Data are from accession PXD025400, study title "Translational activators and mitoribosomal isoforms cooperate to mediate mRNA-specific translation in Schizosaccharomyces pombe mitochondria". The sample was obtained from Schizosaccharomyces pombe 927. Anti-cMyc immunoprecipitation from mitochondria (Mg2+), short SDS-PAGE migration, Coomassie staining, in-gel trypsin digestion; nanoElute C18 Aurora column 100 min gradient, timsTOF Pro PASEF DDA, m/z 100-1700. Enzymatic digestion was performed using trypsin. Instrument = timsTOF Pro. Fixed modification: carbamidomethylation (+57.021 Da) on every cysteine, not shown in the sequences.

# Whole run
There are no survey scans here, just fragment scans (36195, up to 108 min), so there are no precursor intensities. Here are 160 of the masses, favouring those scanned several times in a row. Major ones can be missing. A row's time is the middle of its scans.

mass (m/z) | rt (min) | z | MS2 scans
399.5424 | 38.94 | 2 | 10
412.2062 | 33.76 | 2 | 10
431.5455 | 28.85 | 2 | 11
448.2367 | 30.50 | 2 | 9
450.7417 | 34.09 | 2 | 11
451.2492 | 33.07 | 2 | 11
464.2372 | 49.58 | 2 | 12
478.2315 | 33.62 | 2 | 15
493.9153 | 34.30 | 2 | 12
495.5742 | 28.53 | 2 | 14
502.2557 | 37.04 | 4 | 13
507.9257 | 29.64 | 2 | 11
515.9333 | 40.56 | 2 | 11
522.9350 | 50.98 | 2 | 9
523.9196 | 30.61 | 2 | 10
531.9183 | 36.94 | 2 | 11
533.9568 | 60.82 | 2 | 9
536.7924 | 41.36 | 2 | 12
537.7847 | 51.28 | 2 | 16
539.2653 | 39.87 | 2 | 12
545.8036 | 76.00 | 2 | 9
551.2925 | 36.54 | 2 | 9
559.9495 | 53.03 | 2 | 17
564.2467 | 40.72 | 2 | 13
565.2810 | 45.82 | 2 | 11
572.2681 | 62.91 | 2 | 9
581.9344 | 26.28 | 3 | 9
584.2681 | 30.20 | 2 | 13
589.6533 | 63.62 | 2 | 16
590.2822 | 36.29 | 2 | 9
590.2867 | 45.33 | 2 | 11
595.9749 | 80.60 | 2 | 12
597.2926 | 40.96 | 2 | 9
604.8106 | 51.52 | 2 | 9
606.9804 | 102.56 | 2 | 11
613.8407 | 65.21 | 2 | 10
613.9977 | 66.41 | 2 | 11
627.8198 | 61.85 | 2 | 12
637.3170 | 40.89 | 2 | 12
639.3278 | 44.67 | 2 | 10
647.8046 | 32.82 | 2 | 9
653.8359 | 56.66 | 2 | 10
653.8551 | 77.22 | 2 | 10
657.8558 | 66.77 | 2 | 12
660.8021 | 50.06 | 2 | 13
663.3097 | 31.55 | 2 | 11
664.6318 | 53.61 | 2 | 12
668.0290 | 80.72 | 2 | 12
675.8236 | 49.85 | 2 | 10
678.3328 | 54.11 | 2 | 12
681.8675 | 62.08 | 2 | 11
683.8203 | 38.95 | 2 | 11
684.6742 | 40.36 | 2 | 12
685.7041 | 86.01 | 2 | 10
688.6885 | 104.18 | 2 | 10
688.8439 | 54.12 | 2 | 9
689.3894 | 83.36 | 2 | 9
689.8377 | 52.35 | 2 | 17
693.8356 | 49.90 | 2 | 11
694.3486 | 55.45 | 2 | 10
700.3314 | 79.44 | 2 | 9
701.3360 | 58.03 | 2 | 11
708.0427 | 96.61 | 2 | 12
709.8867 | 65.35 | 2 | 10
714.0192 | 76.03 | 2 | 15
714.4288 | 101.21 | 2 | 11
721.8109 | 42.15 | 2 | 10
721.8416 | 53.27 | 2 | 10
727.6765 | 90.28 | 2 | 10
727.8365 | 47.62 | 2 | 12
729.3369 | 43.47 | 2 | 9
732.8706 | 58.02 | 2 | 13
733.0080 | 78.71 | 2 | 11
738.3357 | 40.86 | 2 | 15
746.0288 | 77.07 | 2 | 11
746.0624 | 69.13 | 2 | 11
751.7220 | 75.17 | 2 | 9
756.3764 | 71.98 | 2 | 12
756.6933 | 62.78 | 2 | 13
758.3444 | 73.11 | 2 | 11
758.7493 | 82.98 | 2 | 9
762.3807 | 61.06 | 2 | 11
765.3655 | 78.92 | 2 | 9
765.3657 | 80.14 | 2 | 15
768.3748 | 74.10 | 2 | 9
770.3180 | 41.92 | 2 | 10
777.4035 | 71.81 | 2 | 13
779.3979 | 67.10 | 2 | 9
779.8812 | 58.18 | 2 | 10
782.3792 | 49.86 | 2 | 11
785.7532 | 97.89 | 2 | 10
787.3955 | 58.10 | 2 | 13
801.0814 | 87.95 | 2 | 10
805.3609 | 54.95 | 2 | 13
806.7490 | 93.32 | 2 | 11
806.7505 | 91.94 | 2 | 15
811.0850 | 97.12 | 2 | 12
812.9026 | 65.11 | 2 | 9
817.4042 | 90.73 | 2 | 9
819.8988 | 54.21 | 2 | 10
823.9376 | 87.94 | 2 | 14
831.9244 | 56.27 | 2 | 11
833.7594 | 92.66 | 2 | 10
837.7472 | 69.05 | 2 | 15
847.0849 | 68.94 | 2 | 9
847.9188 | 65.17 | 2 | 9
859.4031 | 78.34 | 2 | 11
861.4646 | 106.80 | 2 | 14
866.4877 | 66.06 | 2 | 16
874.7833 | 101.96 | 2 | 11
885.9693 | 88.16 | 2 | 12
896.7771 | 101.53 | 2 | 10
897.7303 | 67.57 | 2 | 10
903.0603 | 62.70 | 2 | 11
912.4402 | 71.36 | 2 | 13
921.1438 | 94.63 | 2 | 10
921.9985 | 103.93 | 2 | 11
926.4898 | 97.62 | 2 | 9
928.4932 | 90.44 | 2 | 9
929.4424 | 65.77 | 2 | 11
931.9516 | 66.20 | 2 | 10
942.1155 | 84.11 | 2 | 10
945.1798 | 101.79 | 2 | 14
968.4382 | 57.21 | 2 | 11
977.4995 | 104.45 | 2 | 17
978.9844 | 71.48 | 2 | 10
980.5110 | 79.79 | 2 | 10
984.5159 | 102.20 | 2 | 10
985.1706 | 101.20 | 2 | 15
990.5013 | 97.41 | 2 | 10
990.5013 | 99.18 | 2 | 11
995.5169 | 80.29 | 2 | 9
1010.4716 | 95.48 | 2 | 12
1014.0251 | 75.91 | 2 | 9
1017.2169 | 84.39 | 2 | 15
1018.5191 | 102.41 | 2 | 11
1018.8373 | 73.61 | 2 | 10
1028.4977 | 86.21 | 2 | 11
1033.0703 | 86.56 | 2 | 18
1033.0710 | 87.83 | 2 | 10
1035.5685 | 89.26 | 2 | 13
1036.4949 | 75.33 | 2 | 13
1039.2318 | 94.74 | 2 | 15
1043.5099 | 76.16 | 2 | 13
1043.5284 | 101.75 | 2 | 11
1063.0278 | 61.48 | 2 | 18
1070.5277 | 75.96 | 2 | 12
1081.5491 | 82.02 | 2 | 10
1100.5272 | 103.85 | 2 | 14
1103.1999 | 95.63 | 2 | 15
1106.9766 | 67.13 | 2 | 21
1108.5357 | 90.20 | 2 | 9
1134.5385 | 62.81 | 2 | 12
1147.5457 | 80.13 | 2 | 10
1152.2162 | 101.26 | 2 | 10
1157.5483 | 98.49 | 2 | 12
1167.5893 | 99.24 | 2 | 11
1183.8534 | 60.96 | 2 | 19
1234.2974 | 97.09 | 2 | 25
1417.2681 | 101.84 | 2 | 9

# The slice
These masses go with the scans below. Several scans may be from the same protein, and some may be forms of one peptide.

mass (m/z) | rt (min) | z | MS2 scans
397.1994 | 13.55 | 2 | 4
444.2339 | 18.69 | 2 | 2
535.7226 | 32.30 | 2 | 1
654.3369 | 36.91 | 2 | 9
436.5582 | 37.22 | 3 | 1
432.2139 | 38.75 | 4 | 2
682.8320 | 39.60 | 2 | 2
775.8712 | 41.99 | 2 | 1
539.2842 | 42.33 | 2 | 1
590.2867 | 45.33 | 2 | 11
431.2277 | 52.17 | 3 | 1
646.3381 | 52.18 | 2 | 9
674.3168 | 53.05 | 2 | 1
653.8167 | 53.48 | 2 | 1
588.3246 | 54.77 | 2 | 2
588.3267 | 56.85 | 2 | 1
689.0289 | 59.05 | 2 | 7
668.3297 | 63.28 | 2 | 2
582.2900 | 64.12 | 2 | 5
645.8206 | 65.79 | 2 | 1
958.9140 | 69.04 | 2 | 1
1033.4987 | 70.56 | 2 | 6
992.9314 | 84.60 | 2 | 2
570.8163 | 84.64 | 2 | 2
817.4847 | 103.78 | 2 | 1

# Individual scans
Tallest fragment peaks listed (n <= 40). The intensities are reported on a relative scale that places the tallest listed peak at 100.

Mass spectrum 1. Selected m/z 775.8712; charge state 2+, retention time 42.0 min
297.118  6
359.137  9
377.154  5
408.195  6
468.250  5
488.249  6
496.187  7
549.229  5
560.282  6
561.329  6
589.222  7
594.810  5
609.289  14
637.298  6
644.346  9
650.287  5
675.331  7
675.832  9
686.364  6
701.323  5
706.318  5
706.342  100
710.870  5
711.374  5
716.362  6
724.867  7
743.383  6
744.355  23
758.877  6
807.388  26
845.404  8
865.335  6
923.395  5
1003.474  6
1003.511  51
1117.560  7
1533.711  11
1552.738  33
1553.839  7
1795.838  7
Interpreted peaks: y5 609.289, y6 706.342, y7 807.388, y9 1003.511, y10 1117.560, b8 744.355, b9 845.404, a8 716.362
Match: ATSSSNPVTPPSDYK
P(correct): 90%
Source protein: UBX domain-containing protein 10 (ucp10, O74498)

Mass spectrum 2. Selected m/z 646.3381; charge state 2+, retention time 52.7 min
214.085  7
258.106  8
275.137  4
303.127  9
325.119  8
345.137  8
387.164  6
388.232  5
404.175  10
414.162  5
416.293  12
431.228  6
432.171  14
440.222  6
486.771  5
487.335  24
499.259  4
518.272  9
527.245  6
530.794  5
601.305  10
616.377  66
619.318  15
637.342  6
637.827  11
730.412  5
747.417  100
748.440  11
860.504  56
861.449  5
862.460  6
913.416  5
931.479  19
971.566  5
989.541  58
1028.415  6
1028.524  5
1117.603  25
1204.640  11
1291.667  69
Interpreted peaks: y3 416.293, y4 487.335, y5 616.377, y6 747.417, y7 860.504, y8 989.541, y9++ 530.794, y10 1117.603, y11 1204.640, b4 303.127, b5 432.171, b3-H2O 214.085, b5-H2O 414.162, b6-H2O 527.245, a4 275.137, a5 404.175, precursor-NH3++ 637.827, precursor 1291.667, internal-GAE 258.106, internal-SGAE 345.137
Match: SSGAEIMEAIRK
P(correct): 99%
Source protein: ATP synthase subunit alpha, mitochondrial (atp1, P24487)

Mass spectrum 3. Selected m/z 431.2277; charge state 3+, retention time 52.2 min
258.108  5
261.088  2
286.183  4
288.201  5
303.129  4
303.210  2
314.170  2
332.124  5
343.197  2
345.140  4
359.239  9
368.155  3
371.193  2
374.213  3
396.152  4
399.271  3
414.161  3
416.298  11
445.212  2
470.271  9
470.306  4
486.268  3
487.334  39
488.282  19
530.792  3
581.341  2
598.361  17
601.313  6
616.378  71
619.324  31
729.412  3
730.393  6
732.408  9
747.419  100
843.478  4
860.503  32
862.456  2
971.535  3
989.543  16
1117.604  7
The same neutral mass as scan 2, in a different charge state and at about the same time. Recurring here: scan 2's y3, y4, y5, y6, y7, y8, y9++ and y10.
Interpreted peaks: y2 303.210, y3 416.298, y4 487.334, y5 616.378, y6 747.419, y6++ 374.213, y7 860.503, y8 989.543, y9++ 530.792, y10 1117.604, b4 303.129, y3-NH3 399.271, y4-NH3 470.306, y5-H2O 598.361, y6-H2O 729.412, y6-NH3 730.393, y7-NH3 843.478, y8-H2O 971.535, y8-H2O++ 486.268, b5-H2O 414.161, internal-GAE 258.108, internal-ME 261.088, internal-AEI 314.170, internal-SGAE 345.140, internal-GAEI 371.193, internal-AEIM 445.212, internal-EAIR 470.271
Match: SSGAEIMEAIRK
P(correct): 99%
Source protein: ATP synthase subunit alpha, mitochondrial (atp1, P24487)

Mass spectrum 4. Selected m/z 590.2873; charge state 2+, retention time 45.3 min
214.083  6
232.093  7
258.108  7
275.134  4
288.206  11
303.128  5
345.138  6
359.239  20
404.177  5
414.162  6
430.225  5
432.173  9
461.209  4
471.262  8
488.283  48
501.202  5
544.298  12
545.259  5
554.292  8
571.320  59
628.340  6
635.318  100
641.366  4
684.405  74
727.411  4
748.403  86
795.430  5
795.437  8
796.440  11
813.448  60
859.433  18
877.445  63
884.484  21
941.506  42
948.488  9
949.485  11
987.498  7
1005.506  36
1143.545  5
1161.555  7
Compared with scan 3, the neutral mass is about 112.10 Da lighter. The peaks in common include scan 3's b4. Moved by the same mass: that scan's y6 to 635.318 (y5 here), y7 to 748.403 (y6 here), y8 to 877.445 (y7 here), y10 to 1005.506 (y9 here).
Interpreted peaks: y2 288.206, y3 359.239, y4 488.283, y5 635.318, y6 748.403, y7 877.445, y8 948.488, y9 1005.506, b3 232.093, b4 303.128, b5 432.173, b6 545.259, y4-NH3 471.262, y5-CH4SO 571.320, y6-CH4SO 684.405, y7-CH4SO 813.448, y7-H2O 859.433, y7-H2O++ 430.225, y8-CH4SO 884.484, y9-CH4SO 941.506, y9-H2O 987.498, b3-H2O 214.083, b5-H2O 414.162, a4 275.134, a5 404.177, internal-GAE 258.108, internal-SGAE 345.138, internal-AEIM[Oxidation] 461.209
Match: SSGAEIM[Oxidation]EAIR
P(correct): 99%
Source protein: ATP synthase subunit alpha, mitochondrial (atp1, P24487)

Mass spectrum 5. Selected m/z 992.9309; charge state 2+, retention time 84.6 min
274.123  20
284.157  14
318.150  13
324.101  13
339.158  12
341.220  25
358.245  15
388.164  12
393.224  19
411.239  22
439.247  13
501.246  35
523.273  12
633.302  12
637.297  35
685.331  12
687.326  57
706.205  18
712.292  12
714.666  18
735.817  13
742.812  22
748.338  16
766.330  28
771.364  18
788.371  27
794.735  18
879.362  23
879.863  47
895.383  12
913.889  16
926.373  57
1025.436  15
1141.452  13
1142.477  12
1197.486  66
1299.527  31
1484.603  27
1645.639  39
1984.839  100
Interpreted peaks: y3 393.224, y5 637.297, y6 766.330, y7 926.373, y8 1025.436, y10 1197.486, y12 1484.603, y12++ 742.812, y14++ 879.362, b3 341.220, b4 501.246, b5 687.326, b6 788.371, y6-H2O 748.338, b6-NH3 771.364, b14-H2O 1645.639, precursor 1984.839, internal-LC 274.123, y14++ isotope 879.863
Match: NILCWTGDVCEDEAFR
P(correct): 99%
Source protein: UBX domain-containing protein 10 (ucp10, O74498)

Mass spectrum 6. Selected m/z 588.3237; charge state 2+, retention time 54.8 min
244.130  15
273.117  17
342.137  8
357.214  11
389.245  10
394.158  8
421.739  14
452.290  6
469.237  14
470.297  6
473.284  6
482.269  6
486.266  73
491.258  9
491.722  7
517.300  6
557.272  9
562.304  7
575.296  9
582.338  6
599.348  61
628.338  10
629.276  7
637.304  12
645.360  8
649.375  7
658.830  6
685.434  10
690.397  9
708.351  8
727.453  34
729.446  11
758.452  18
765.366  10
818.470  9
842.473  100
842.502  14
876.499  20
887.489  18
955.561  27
Interpreted peaks: y4 486.266, y5 599.348, y6 727.453, y7 842.473, y7++ 421.739, y8 955.561, y2-NH3 273.117, y4-NH3 469.237, internal-DK 244.130, internal-LDK 357.214, internal-LDKI 470.297
Match: GYLDKIPVDR
P(correct): 99%
Source protein: ATP synthase subunit alpha, mitochondrial (atp1, P24487)

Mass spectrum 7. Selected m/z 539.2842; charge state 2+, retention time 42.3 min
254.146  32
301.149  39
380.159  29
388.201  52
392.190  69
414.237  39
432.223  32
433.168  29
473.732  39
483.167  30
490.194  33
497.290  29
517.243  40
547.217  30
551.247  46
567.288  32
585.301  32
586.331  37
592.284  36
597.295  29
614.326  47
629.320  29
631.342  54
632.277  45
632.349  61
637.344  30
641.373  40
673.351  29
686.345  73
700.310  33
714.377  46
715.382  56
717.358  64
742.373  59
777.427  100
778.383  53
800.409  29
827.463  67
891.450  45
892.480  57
Interpreted peaks: y5 631.342, y6 778.383, y7 891.450, y5-NH3 614.326, y6-CH4SO 714.377, y7-CH4SO 827.463
Match: SVLM[Oxidation]NQELK
P(correct): 75%
Source protein: UBX domain-containing protein 10 (ucp10, O74498), if the peptide is right

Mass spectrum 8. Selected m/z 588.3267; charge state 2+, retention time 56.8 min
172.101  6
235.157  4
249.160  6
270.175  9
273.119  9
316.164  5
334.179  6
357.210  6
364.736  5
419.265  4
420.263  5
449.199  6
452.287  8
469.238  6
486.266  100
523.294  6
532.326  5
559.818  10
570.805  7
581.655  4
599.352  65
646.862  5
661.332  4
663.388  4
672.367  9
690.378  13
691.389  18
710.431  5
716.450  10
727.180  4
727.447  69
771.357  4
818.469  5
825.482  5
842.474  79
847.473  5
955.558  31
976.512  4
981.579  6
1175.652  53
The same precursor as scan 6, but 2 min later. Recurring here: scan 6's y4, y5, y6, y7 and y8.
Interpreted peaks: y4 486.266, y5 599.352, y6 727.447, y7 842.474, y8 955.558, y9++ 559.818, b3 334.179, b4 449.199, b6 690.378, y2-NH3 273.119, y4-NH3 469.238, y6-NH3 710.431, b3-H2O 316.164, b6-H2O 672.367
Match: GYLDKIPVDR
P(correct): 99%
Source protein: ATP synthase subunit alpha, mitochondrial (atp1, P24487)

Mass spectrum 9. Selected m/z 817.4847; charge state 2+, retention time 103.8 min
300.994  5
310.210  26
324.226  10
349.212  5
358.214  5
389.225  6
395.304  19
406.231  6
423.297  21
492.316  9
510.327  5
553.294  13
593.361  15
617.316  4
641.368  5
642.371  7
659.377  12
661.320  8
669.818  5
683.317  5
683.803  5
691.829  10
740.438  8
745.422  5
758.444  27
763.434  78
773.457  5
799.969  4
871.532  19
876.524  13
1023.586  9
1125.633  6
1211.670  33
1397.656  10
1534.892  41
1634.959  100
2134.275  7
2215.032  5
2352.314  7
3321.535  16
Interpreted peaks: y3 349.212, y4 406.231, y5 553.294, y7 763.434, y8 876.524, y9 1023.586, y11 1211.670, y14 1534.892, b3 310.210, b4 423.297, b5 510.327, b7 758.444, b8 871.532, y7-H2O 745.422, b5-H2O 492.316, b6-H2O 593.361, b7-H2O 740.438, a4 395.304, internal-PLI 324.226, internal-FIP 358.214, internal-PLISTF 659.377
Match: VPLISTFIPIFGTTK
P(correct): 99%
Source protein: UBX domain-containing protein 10 (ucp10, O74498)

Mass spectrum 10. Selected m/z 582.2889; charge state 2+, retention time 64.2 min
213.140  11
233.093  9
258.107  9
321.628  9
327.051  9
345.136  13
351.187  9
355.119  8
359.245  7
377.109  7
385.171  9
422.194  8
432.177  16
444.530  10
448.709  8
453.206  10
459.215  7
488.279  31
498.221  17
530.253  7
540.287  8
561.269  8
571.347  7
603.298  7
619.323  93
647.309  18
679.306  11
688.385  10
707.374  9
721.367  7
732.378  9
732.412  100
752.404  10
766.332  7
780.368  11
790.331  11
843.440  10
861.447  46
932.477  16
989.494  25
Compared with scan 4, this peptide measures about 16.00 Da lighter. Shared peaks include that scan's b5, y3 and y4. Shifted by that mass: that scan's y5 to 619.323, y6 to 732.412, y7 to 861.447, y8 to 932.477, y9 to 989.494.
Interpreted peaks: y3 359.245, y4 488.279, y5 619.323, y6 732.412, y7 861.447, y8 932.477, y9 989.494, b5 432.177, y7-H2O 843.440, y10-NH3++ 530.253, internal-GAE 258.107
Match: SSGAEIMEAIR
P(correct): 99%
Source protein: ATP synthase subunit alpha, mitochondrial (atp1, P24487)

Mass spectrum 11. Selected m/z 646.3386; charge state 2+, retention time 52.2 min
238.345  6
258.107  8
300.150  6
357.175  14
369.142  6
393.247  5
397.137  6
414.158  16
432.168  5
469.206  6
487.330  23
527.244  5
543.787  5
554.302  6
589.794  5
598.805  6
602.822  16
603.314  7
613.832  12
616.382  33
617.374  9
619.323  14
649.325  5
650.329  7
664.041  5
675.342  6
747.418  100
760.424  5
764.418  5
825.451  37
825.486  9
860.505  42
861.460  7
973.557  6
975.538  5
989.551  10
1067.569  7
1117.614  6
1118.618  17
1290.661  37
The same precursor as scan 2. The peaks in common include scan 2's b5, y4, y5, y6, y7, y8 and y10.
Interpreted peaks: y4 487.330, y5 616.382, y6 747.418, y7 860.505, y8 989.551, y10 1117.614, y11++ 602.822, b5 432.168, b5-H2O 414.158, b6-H2O 527.244, internal-GAE 258.107
Match: SSGAEIMEAIRK
P(correct): 99%
Source protein: ATP synthase subunit alpha, mitochondrial (atp1, P24487)

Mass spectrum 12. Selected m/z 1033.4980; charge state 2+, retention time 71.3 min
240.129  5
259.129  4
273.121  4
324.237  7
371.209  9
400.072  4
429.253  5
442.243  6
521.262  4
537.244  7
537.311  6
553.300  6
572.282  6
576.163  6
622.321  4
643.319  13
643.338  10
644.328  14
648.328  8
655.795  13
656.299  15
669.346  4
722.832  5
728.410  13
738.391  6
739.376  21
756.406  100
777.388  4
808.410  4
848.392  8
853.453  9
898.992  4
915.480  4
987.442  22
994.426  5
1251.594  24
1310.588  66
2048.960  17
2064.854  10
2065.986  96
Interpreted peaks: y9 987.442, y12 1310.588, y12++ 655.795, y16++ 848.392, b3 371.209, b4 442.243, b6 643.319, b7 756.406, b8 853.453, b7-H2O 738.391, b7-NH3 739.376, a7 728.410, precursor 2065.986, internal-ASN 273.121, y12++ isotope 656.299
Match: AWLASNLPPEPSSEDEPAR
P(correct): 90%
Source protein: UBX domain-containing protein 10 (ucp10, O74498)

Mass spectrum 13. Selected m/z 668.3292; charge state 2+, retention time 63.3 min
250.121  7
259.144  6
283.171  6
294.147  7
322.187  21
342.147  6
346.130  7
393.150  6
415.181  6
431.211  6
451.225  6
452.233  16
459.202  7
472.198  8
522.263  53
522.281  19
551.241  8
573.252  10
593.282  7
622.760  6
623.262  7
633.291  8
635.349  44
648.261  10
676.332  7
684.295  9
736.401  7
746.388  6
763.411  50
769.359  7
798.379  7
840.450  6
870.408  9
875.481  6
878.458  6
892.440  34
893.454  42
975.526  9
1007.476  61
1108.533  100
Interpreted peaks: y2 322.187, y3 451.225, y4 522.263, y5 635.349, y6 763.411, y7 892.440, y8 1007.476, y9 1108.533, b5 573.252, y6-NH3 746.388, b6-NH3 684.295
Match: NLTDEQIAEFR
P(correct): 99%
Source protein: Calmodulin (cam1, P05933)

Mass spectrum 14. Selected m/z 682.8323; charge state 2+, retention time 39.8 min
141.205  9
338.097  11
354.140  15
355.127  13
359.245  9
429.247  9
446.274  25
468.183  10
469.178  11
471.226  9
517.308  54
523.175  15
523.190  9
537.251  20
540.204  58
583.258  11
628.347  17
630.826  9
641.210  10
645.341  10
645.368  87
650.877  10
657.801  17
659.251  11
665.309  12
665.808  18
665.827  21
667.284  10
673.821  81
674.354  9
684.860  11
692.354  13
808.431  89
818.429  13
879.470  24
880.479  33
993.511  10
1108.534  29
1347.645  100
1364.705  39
Interpreted peaks: y3 359.245, y4 446.274, y5 517.308, y6 645.368, y7 808.431, y8 879.470, y9 993.511, y10 1108.534, y4-NH3 429.247, y6-NH3 628.347, b3-H2O 354.140, b3-NH3 355.127, b4-H2O 468.183, b5-NH3 540.204, precursor-H2O++ 673.821
Match: QQDNAYQASLAR
P(correct): 99%
Source protein: UBX domain-containing protein 10 (ucp10, O74498)

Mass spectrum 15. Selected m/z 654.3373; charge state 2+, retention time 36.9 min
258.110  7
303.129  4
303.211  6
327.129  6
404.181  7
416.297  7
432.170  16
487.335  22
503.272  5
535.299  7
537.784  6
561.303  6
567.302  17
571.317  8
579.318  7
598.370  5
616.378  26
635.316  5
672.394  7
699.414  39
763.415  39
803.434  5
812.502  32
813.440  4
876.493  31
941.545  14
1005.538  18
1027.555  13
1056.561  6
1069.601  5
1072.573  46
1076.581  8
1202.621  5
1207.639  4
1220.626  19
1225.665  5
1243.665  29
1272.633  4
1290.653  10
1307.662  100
Against scan 11, the neutral mass is about 16.00 Da heavier. Recurring here: scan 11's b5, y4 and y5. Moved by the same mass: that scan's y6 to 763.415, y7 to 876.493, y8 to 1005.538.
Interpreted peaks: y2 303.211, y3 416.297, y4 487.335, y5 616.378, y6 763.415, y7 876.493, y8 1005.538, y8++ 503.272, y9 1076.581, y10++ 567.302, y11 1220.626, b4 303.129, b5 432.170, y5-H2O 598.370, y6-CH4SO 699.414, y7-CH4SO 812.502, y8-CH4SO 941.545, y10-CH4SO 1069.601, y10-CH4SO++ 535.299, y11-H2O 1202.621, precursor 1307.662, internal-GAE 258.110
Match: SSGAEIM[Oxidation]EAIRK
P(correct): 99%
Source protein: ATP synthase subunit alpha, mitochondrial (atp1, P24487)

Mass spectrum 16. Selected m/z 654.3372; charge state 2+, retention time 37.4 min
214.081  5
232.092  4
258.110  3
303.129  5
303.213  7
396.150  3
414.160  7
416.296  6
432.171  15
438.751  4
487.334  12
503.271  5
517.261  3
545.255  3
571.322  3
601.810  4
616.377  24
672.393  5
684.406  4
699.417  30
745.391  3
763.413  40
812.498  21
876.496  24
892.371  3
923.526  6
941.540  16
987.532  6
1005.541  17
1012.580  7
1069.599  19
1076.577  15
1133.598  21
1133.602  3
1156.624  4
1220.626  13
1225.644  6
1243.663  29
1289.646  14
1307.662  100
The same precursor as scan 15. Recurring here: scan 15's y4, y5, y6, y7, y8, y8++, y9 and y11.
Interpreted peaks: y2 303.213, y3 416.296, y4 487.334, y5 616.377, y6 763.413, y7 876.496, y7++ 438.751, y8 1005.541, y8++ 503.271, y9 1076.577, y10 1133.598, y11 1220.626, b3 232.092, b4 303.129, b5 432.171, b6 545.255, b9 892.371, y6-CH4SO 699.417, y7-CH4SO 812.498, y8-CH4SO 941.540, y8-H2O 987.532, y9-CH4SO 1012.580, y10-CH4SO 1069.599, y11-CH4SO 1156.624, y11-H2O++ 601.810, b3-H2O 214.081, b5-H2O 414.160, a6 517.261, precursor 1307.662, internal-GAE 258.110
Match: SSGAEIM[Oxidation]EAIRK
P(correct): 99%
Source protein: ATP synthase subunit alpha, mitochondrial (atp1, P24487)

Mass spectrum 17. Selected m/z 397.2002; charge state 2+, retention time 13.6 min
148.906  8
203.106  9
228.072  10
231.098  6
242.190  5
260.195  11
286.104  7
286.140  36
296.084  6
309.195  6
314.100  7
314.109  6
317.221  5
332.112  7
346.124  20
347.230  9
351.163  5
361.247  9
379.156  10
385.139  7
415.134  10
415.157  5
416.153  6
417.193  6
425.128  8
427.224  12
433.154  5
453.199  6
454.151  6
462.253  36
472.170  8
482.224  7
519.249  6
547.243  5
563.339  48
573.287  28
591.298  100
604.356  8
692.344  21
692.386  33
Interpreted peaks: y2 260.195, y3 347.230, y4 462.253, y5 591.298, y6 692.344, b2 203.106, y5-H2O 573.287, internal-TED 346.124, internal-TEDS 433.154
Match: TTEDSLK
P(correct): 99%
Source protein: ATP synthase subunit alpha, mitochondrial (atp1, P24487)

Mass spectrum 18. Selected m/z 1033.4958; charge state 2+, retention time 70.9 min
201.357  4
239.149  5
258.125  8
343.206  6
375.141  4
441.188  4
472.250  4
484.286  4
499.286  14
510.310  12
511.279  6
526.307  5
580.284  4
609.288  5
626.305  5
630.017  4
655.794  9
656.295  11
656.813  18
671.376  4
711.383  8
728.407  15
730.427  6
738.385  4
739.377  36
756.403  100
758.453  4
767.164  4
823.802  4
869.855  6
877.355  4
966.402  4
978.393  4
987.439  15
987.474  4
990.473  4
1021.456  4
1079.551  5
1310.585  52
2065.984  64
The same precursor as scan 12 and at about the same time. Shared peaks include that scan's b7, y9, y12 and y12++.
Interpreted peaks: y3 343.206, y4 472.250, y9 987.439, y12 1310.585, y12++ 655.794, b2 258.125, b7 756.403, b10 1079.551, b7-H2O 738.385, b7-NH3 739.377, a7 728.407, precursor 2065.984, y12++ isotope 656.295
Match: AWLASNLPPEPSSEDEPAR
P(correct): 90%
Source protein: UBX domain-containing protein 10 (ucp10, O74498)

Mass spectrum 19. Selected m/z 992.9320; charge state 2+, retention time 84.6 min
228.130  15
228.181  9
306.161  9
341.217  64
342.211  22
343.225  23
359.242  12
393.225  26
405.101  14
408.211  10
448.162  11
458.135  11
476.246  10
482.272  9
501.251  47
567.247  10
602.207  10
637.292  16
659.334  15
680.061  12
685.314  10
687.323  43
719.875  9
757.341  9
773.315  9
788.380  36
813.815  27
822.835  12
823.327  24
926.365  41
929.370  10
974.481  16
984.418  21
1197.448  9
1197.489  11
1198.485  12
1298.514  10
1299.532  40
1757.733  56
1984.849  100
Same precursor as scan 5 and at about the same time. The peaks in common include scan 5's b3, b4, b5, b6, y3, y5, y7 and y10.
Interpreted peaks: y3 393.225, y5 637.292, y7 926.365, y10 1197.489, y11 1298.514, y13++ 822.835, y14 1757.733, b2 228.130, b3 341.217, b4 501.251, b5 687.323, b6 788.380, y13-H2O++ 813.815, a5 659.334, precursor-NH3++ 984.418, precursor 1984.849, internal-CWT 448.162, y10 isotope 1198.485
Match: NILCWTGDVCEDEAFR
P(correct): 99%
Source protein: UBX domain-containing protein 10 (ucp10, O74498)

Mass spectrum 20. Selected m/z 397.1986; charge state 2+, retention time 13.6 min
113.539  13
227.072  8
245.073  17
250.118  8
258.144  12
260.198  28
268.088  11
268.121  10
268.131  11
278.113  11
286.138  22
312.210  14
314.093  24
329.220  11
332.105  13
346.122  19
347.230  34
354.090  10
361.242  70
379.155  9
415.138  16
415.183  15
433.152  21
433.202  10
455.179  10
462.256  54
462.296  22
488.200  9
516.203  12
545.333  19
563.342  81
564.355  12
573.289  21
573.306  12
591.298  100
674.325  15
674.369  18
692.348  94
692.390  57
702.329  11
The same precursor as scan 17 and at about the same time. Shared peaks include scan 17's y2, y3, y4, y5 and y6.
Interpreted peaks: y2 260.198, y3 347.230, y4 462.256, y5 591.298, y6 692.348, y3-H2O 329.220, y5-H2O 573.289
Match: TTEDSLK
P(correct): 99%
Source protein: ATP synthase subunit alpha, mitochondrial (atp1, P24487)

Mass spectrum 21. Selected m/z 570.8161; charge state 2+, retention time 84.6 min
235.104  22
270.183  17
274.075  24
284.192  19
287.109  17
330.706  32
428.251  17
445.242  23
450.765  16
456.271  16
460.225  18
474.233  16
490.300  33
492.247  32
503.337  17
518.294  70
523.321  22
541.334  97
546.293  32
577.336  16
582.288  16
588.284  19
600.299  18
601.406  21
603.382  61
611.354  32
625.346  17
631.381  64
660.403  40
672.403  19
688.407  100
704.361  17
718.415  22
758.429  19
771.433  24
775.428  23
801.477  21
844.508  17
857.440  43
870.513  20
Interpreted peaks: y5 600.299, y7 857.440, b3 284.192, b5 541.334, b6 688.407, b7 801.477, y2-H2O 235.104, y5-H2O 582.288, b5-H2O 523.321, b8-H2O 870.513, a6 660.403, internal-IKEF 518.294
Match: AVIKEFLSSF
P(correct): 90%
Source protein: ATP synthase subunit alpha, mitochondrial (atp1, P24487)

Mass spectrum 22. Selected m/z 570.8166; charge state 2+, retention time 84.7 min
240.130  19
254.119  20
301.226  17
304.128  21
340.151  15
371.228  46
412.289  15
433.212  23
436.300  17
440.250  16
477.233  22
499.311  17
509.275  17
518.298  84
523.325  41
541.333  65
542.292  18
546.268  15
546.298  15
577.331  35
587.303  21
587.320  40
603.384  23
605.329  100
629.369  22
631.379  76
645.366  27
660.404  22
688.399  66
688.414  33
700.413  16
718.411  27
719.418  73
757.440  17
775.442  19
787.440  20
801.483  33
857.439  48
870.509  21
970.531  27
The same precursor as scan 21 and at about the same time. The peaks in common include that scan's b5, b6, b7 and y7.
Interpreted peaks: y3 340.151, y7 857.439, y8 970.531, b4 412.289, b5 541.333, b6 688.399, b7 801.483, b5-H2O 523.325, b8-H2O 870.509, a6 660.404, internal-IKE 371.228, internal-EFLS 477.233, internal-IKEF 518.298
Match: AVIKEFLSSF
P(correct): 99%
Source protein: ATP synthase subunit alpha, mitochondrial (atp1, P24487)

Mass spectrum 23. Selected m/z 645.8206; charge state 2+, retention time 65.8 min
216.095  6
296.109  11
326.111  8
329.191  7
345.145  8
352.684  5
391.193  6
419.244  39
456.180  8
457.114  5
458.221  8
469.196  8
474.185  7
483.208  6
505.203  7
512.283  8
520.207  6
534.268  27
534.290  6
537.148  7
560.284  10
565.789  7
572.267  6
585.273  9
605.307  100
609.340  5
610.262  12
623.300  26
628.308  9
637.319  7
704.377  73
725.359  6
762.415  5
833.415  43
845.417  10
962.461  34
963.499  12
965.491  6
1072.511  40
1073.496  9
Interpreted peaks: y3 419.244, y4 534.268, y5 605.307, y6 704.377, y7 833.415, y8 962.461, b4 458.221, y9-H2O 1072.511, y9-NH3 1073.496, internal-SQEE 474.185
Match: LSQEEVADMIR
P(correct): 99%
Source protein: Calmodulin (cam1, P05933)

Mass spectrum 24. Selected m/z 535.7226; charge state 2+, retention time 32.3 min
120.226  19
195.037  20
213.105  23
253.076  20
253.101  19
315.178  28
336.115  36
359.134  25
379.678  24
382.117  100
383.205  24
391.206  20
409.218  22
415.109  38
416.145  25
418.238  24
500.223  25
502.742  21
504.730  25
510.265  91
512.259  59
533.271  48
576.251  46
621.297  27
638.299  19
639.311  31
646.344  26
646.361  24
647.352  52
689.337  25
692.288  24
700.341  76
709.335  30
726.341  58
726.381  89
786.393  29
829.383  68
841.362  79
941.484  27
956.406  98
Interpreted peaks: y3 409.218, y4 510.265, y5 639.311, y6 726.341, y7 841.362, y8 956.406, y3-H2O 391.206, y5-H2O 621.297, b4-NH3 415.109
Match: NDDSETFSR
P(correct): 99%
Source protein: UBX domain-containing protein 10 (ucp10, O74498)

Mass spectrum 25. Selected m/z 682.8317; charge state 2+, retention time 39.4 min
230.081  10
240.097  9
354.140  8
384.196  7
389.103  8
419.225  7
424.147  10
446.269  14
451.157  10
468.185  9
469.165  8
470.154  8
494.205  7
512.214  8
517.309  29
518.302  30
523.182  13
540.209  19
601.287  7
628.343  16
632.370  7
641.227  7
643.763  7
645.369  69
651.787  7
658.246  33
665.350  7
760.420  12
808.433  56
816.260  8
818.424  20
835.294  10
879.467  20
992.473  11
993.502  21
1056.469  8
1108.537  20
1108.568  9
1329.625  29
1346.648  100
The same precursor as scan 14 and at about the same time. Shared peaks include that scan's y4, y5, y6, y7, y8, y9 and y10.
Interpreted peaks: y4 446.269, y5 517.309, y6 645.369, y7 808.433, y8 879.467, y9 993.502, y10 1108.537, y6-NH3 628.343, b2-NH3 240.097, b3-H2O 354.140, b4-H2O 468.185, b4-NH3 469.165, b5-NH3 540.209
Match: QQDNAYQASLAR
P(correct): 99%
Source protein: UBX domain-containing protein 10 (ucp10, O74498)

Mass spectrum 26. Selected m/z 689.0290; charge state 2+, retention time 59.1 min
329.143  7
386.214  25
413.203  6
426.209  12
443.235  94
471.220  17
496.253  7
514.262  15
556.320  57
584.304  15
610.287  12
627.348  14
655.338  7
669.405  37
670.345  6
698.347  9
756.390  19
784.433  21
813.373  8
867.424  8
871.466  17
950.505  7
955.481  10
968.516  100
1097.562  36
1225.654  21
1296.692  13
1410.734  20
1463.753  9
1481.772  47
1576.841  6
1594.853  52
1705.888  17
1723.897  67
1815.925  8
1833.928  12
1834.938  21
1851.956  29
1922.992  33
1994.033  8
Interpreted peaks: no ion series assigned
Match: no confident match

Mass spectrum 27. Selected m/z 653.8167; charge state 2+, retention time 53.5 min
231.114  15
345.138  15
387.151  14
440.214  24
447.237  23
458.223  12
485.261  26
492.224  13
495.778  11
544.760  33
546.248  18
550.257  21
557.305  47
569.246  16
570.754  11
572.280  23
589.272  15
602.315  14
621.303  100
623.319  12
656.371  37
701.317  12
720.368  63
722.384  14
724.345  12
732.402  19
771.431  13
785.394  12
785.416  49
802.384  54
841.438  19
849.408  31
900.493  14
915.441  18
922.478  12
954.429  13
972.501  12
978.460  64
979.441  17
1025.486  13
Relative to scan 23, this peptide measures about 15.99 Da heavier. Shared peaks include that scan's b4. Moved by the same mass: that scan's y4 to 550.257, y5 to 621.303, y6 to 720.368, y7 to 849.408, y8 to 978.460.
Interpreted peaks: y4 550.257, y5 621.303, y6 720.368, y7 849.408, y8 978.460, b4 458.223, y5-CH4SO 557.305, y6-CH4SO 656.371, y7-CH4SO 785.416, y9-H2O++ 544.760, b4-H2O 440.214, b5-H2O 569.246, internal-SQE 345.138, internal-QEE 387.151
Match: LSQEEVADM[Oxidation]IR
P(correct): 99%
Source protein: Calmodulin (cam1, P05933)

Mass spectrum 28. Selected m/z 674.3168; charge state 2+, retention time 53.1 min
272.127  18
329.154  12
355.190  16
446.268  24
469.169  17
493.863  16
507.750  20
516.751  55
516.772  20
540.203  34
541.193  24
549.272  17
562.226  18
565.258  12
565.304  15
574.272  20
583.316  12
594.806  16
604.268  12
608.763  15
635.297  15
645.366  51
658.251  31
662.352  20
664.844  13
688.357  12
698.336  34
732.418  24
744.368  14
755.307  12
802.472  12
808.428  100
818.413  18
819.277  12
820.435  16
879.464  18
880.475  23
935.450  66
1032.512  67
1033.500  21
Compared with scan 25, the neutral mass is about 17.03 Da lighter. Recurring here: that scan's y4, y6, y7 and y8.
Interpreted peaks: y4 446.268, y6 645.366, y7 808.428, y8 879.464, b4 469.169, b5 540.203
Match: [Gln->pyro-Glu]-QQDNAYQASLAR
P(correct): 90%
Source protein: UBX domain-containing protein 10 (ucp10, O74498)

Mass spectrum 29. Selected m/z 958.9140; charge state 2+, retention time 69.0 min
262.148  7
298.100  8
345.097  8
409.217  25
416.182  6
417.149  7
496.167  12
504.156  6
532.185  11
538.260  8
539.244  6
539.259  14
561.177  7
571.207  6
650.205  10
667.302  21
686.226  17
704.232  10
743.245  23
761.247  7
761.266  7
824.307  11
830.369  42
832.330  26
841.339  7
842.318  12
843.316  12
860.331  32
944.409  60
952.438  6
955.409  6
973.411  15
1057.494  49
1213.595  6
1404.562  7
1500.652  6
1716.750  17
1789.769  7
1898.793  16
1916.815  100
Interpreted peaks: y2 262.148, y3 409.217, y4 538.260, y5 667.302, y6 830.369, y7 944.409, y8 1057.494, y10 1213.595, y13 1500.652, y15 1716.750, b5 532.185, b7 704.232, b8 761.266, b9 860.331, b10 973.411, b3-H2O 298.100, b6-H2O 571.207, b7-H2O 686.226, b8-H2O 743.245, b9-H2O 842.318, b10-H2O 955.409, a9 832.330, precursor 1916.815, b9-H2O isotope 843.316
Match: EADTDGDGVINYEEFSR
P(correct): 99%
Source protein: Calmodulin (cam1, P05933)

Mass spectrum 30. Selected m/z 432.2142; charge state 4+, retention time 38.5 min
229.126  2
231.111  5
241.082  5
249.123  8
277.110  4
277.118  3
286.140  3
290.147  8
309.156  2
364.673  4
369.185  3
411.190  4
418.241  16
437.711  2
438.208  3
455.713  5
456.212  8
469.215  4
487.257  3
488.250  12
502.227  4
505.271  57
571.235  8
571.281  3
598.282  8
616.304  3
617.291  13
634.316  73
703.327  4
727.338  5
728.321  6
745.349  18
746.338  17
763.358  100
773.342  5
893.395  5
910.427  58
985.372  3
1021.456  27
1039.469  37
Interpreted peaks: no ion series assigned
Match: unidentified

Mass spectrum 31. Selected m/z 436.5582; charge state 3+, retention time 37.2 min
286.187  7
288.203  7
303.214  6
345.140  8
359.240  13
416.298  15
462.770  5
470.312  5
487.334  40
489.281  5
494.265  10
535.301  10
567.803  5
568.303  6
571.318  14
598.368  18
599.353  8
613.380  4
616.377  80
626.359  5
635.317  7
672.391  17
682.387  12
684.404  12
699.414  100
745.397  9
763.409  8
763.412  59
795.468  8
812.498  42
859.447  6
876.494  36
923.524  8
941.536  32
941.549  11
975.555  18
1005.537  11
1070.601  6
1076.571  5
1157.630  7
Same neutral mass as scan 16, at another charge and at about the same time. Shared peaks include that scan's y2, y3, y4, y5, y6, y7, y8 and y9.
Interpreted peaks: y2 303.214, y3 416.298, y4 487.334, y5 616.377, y6 763.412, y7 876.494, y8 1005.537, y9 1076.571, y2-NH3 286.187, y4-NH3 470.312, y5-H2O 598.368, y5-NH3 599.353, y6-CH4SO 699.414, y6-H2O 745.397, y7-CH4SO 812.498, y8-CH4SO 941.536, y8-H2O++ 494.265, internal-SGAE 345.140
Match: SSGAEIM[Oxidation]EAIRK
P(correct): 99%
Source protein: ATP synthase subunit alpha, mitochondrial (atp1, P24487)

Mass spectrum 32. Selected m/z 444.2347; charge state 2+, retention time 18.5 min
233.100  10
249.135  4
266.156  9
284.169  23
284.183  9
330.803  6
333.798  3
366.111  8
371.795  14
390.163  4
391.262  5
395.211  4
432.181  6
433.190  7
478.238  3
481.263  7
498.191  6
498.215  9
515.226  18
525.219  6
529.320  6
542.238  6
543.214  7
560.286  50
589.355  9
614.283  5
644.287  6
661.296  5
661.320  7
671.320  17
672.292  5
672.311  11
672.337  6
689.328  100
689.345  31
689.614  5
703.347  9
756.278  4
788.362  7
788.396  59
Interpreted peaks: y2 284.169, y4 560.286, y5 689.328, y6 788.396, y3-H2O 395.211, y5-H2O 671.320, y5-NH3 672.292
Match: VVEFEHK
P(correct): 99%
Source protein: ATP synthase subunit alpha, mitochondrial (atp1, P24487)

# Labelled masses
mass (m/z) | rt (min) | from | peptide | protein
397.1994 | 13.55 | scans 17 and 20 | TTEDSLK | atp1
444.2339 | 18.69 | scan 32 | VVEFEHK | atp1
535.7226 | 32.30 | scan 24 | NDDSETFSR | ucp10
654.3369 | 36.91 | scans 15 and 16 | SSGAEIM[Oxidation]EAIRK | atp1
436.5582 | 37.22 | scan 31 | SSGAEIM[Oxidation]EAIRK | atp1
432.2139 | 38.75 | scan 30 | unassigned | -
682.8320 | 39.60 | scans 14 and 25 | QQDNAYQASLAR | ucp10
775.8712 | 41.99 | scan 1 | ATSSSNPVTPPSDYK | ucp10
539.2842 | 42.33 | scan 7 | SVLM[Oxidation]NQELK (uncertain) | ucp10, if the peptide is right
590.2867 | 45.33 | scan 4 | SSGAEIM[Oxidation]EAIR | atp1
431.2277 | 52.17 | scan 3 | SSGAEIMEAIRK | atp1
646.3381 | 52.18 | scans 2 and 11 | SSGAEIMEAIRK | atp1
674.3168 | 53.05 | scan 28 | [Gln->pyro-Glu]-QQDNAYQASLAR | ucp10
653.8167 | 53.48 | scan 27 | LSQEEVADM[Oxidation]IR | cam1
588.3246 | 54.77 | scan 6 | GYLDKIPVDR | atp1
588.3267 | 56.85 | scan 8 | GYLDKIPVDR | atp1
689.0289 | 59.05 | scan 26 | unassigned | -
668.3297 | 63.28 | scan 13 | NLTDEQIAEFR | cam1
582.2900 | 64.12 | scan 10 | SSGAEIMEAIR | atp1
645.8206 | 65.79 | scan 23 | LSQEEVADMIR | cam1
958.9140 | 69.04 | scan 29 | EADTDGDGVINYEEFSR | cam1
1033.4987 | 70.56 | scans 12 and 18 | AWLASNLPPEPSSEDEPAR | ucp10
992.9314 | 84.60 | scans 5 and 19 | NILCWTGDVCEDEAFR | ucp10
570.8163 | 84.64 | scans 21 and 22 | AVIKEFLSSF | atp1
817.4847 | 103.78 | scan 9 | VPLISTFIPIFGTTK | ucp10

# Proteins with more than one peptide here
- Scans 1, 5, 9, 12, 14, 18, 19, 24, 25 and 28: 6 peptides of UBX domain-containing protein 10 (ucp10, O74498). These scans cover residues 83-97, 153-161, 177-192, 266-277, 311-329 and 373-387 of its 427 residues. Scan 7 may belong here too.
- Scans 2, 3, 4, 6, 8, 10, 11, 15, 16, 17, 20, 21, 22, 31 and 32: 6 peptides of ATP synthase subunit alpha, mitochondrial (atp1, P24487). These scans cover residues 479-495, 502-513 and 520-536 of its 536 residues.
- Scans 13, 23, 27 and 29: 3 peptides of Calmodulin (cam1, P05933). These scans cover residues 5-15 and 118-145 of its 150 residues.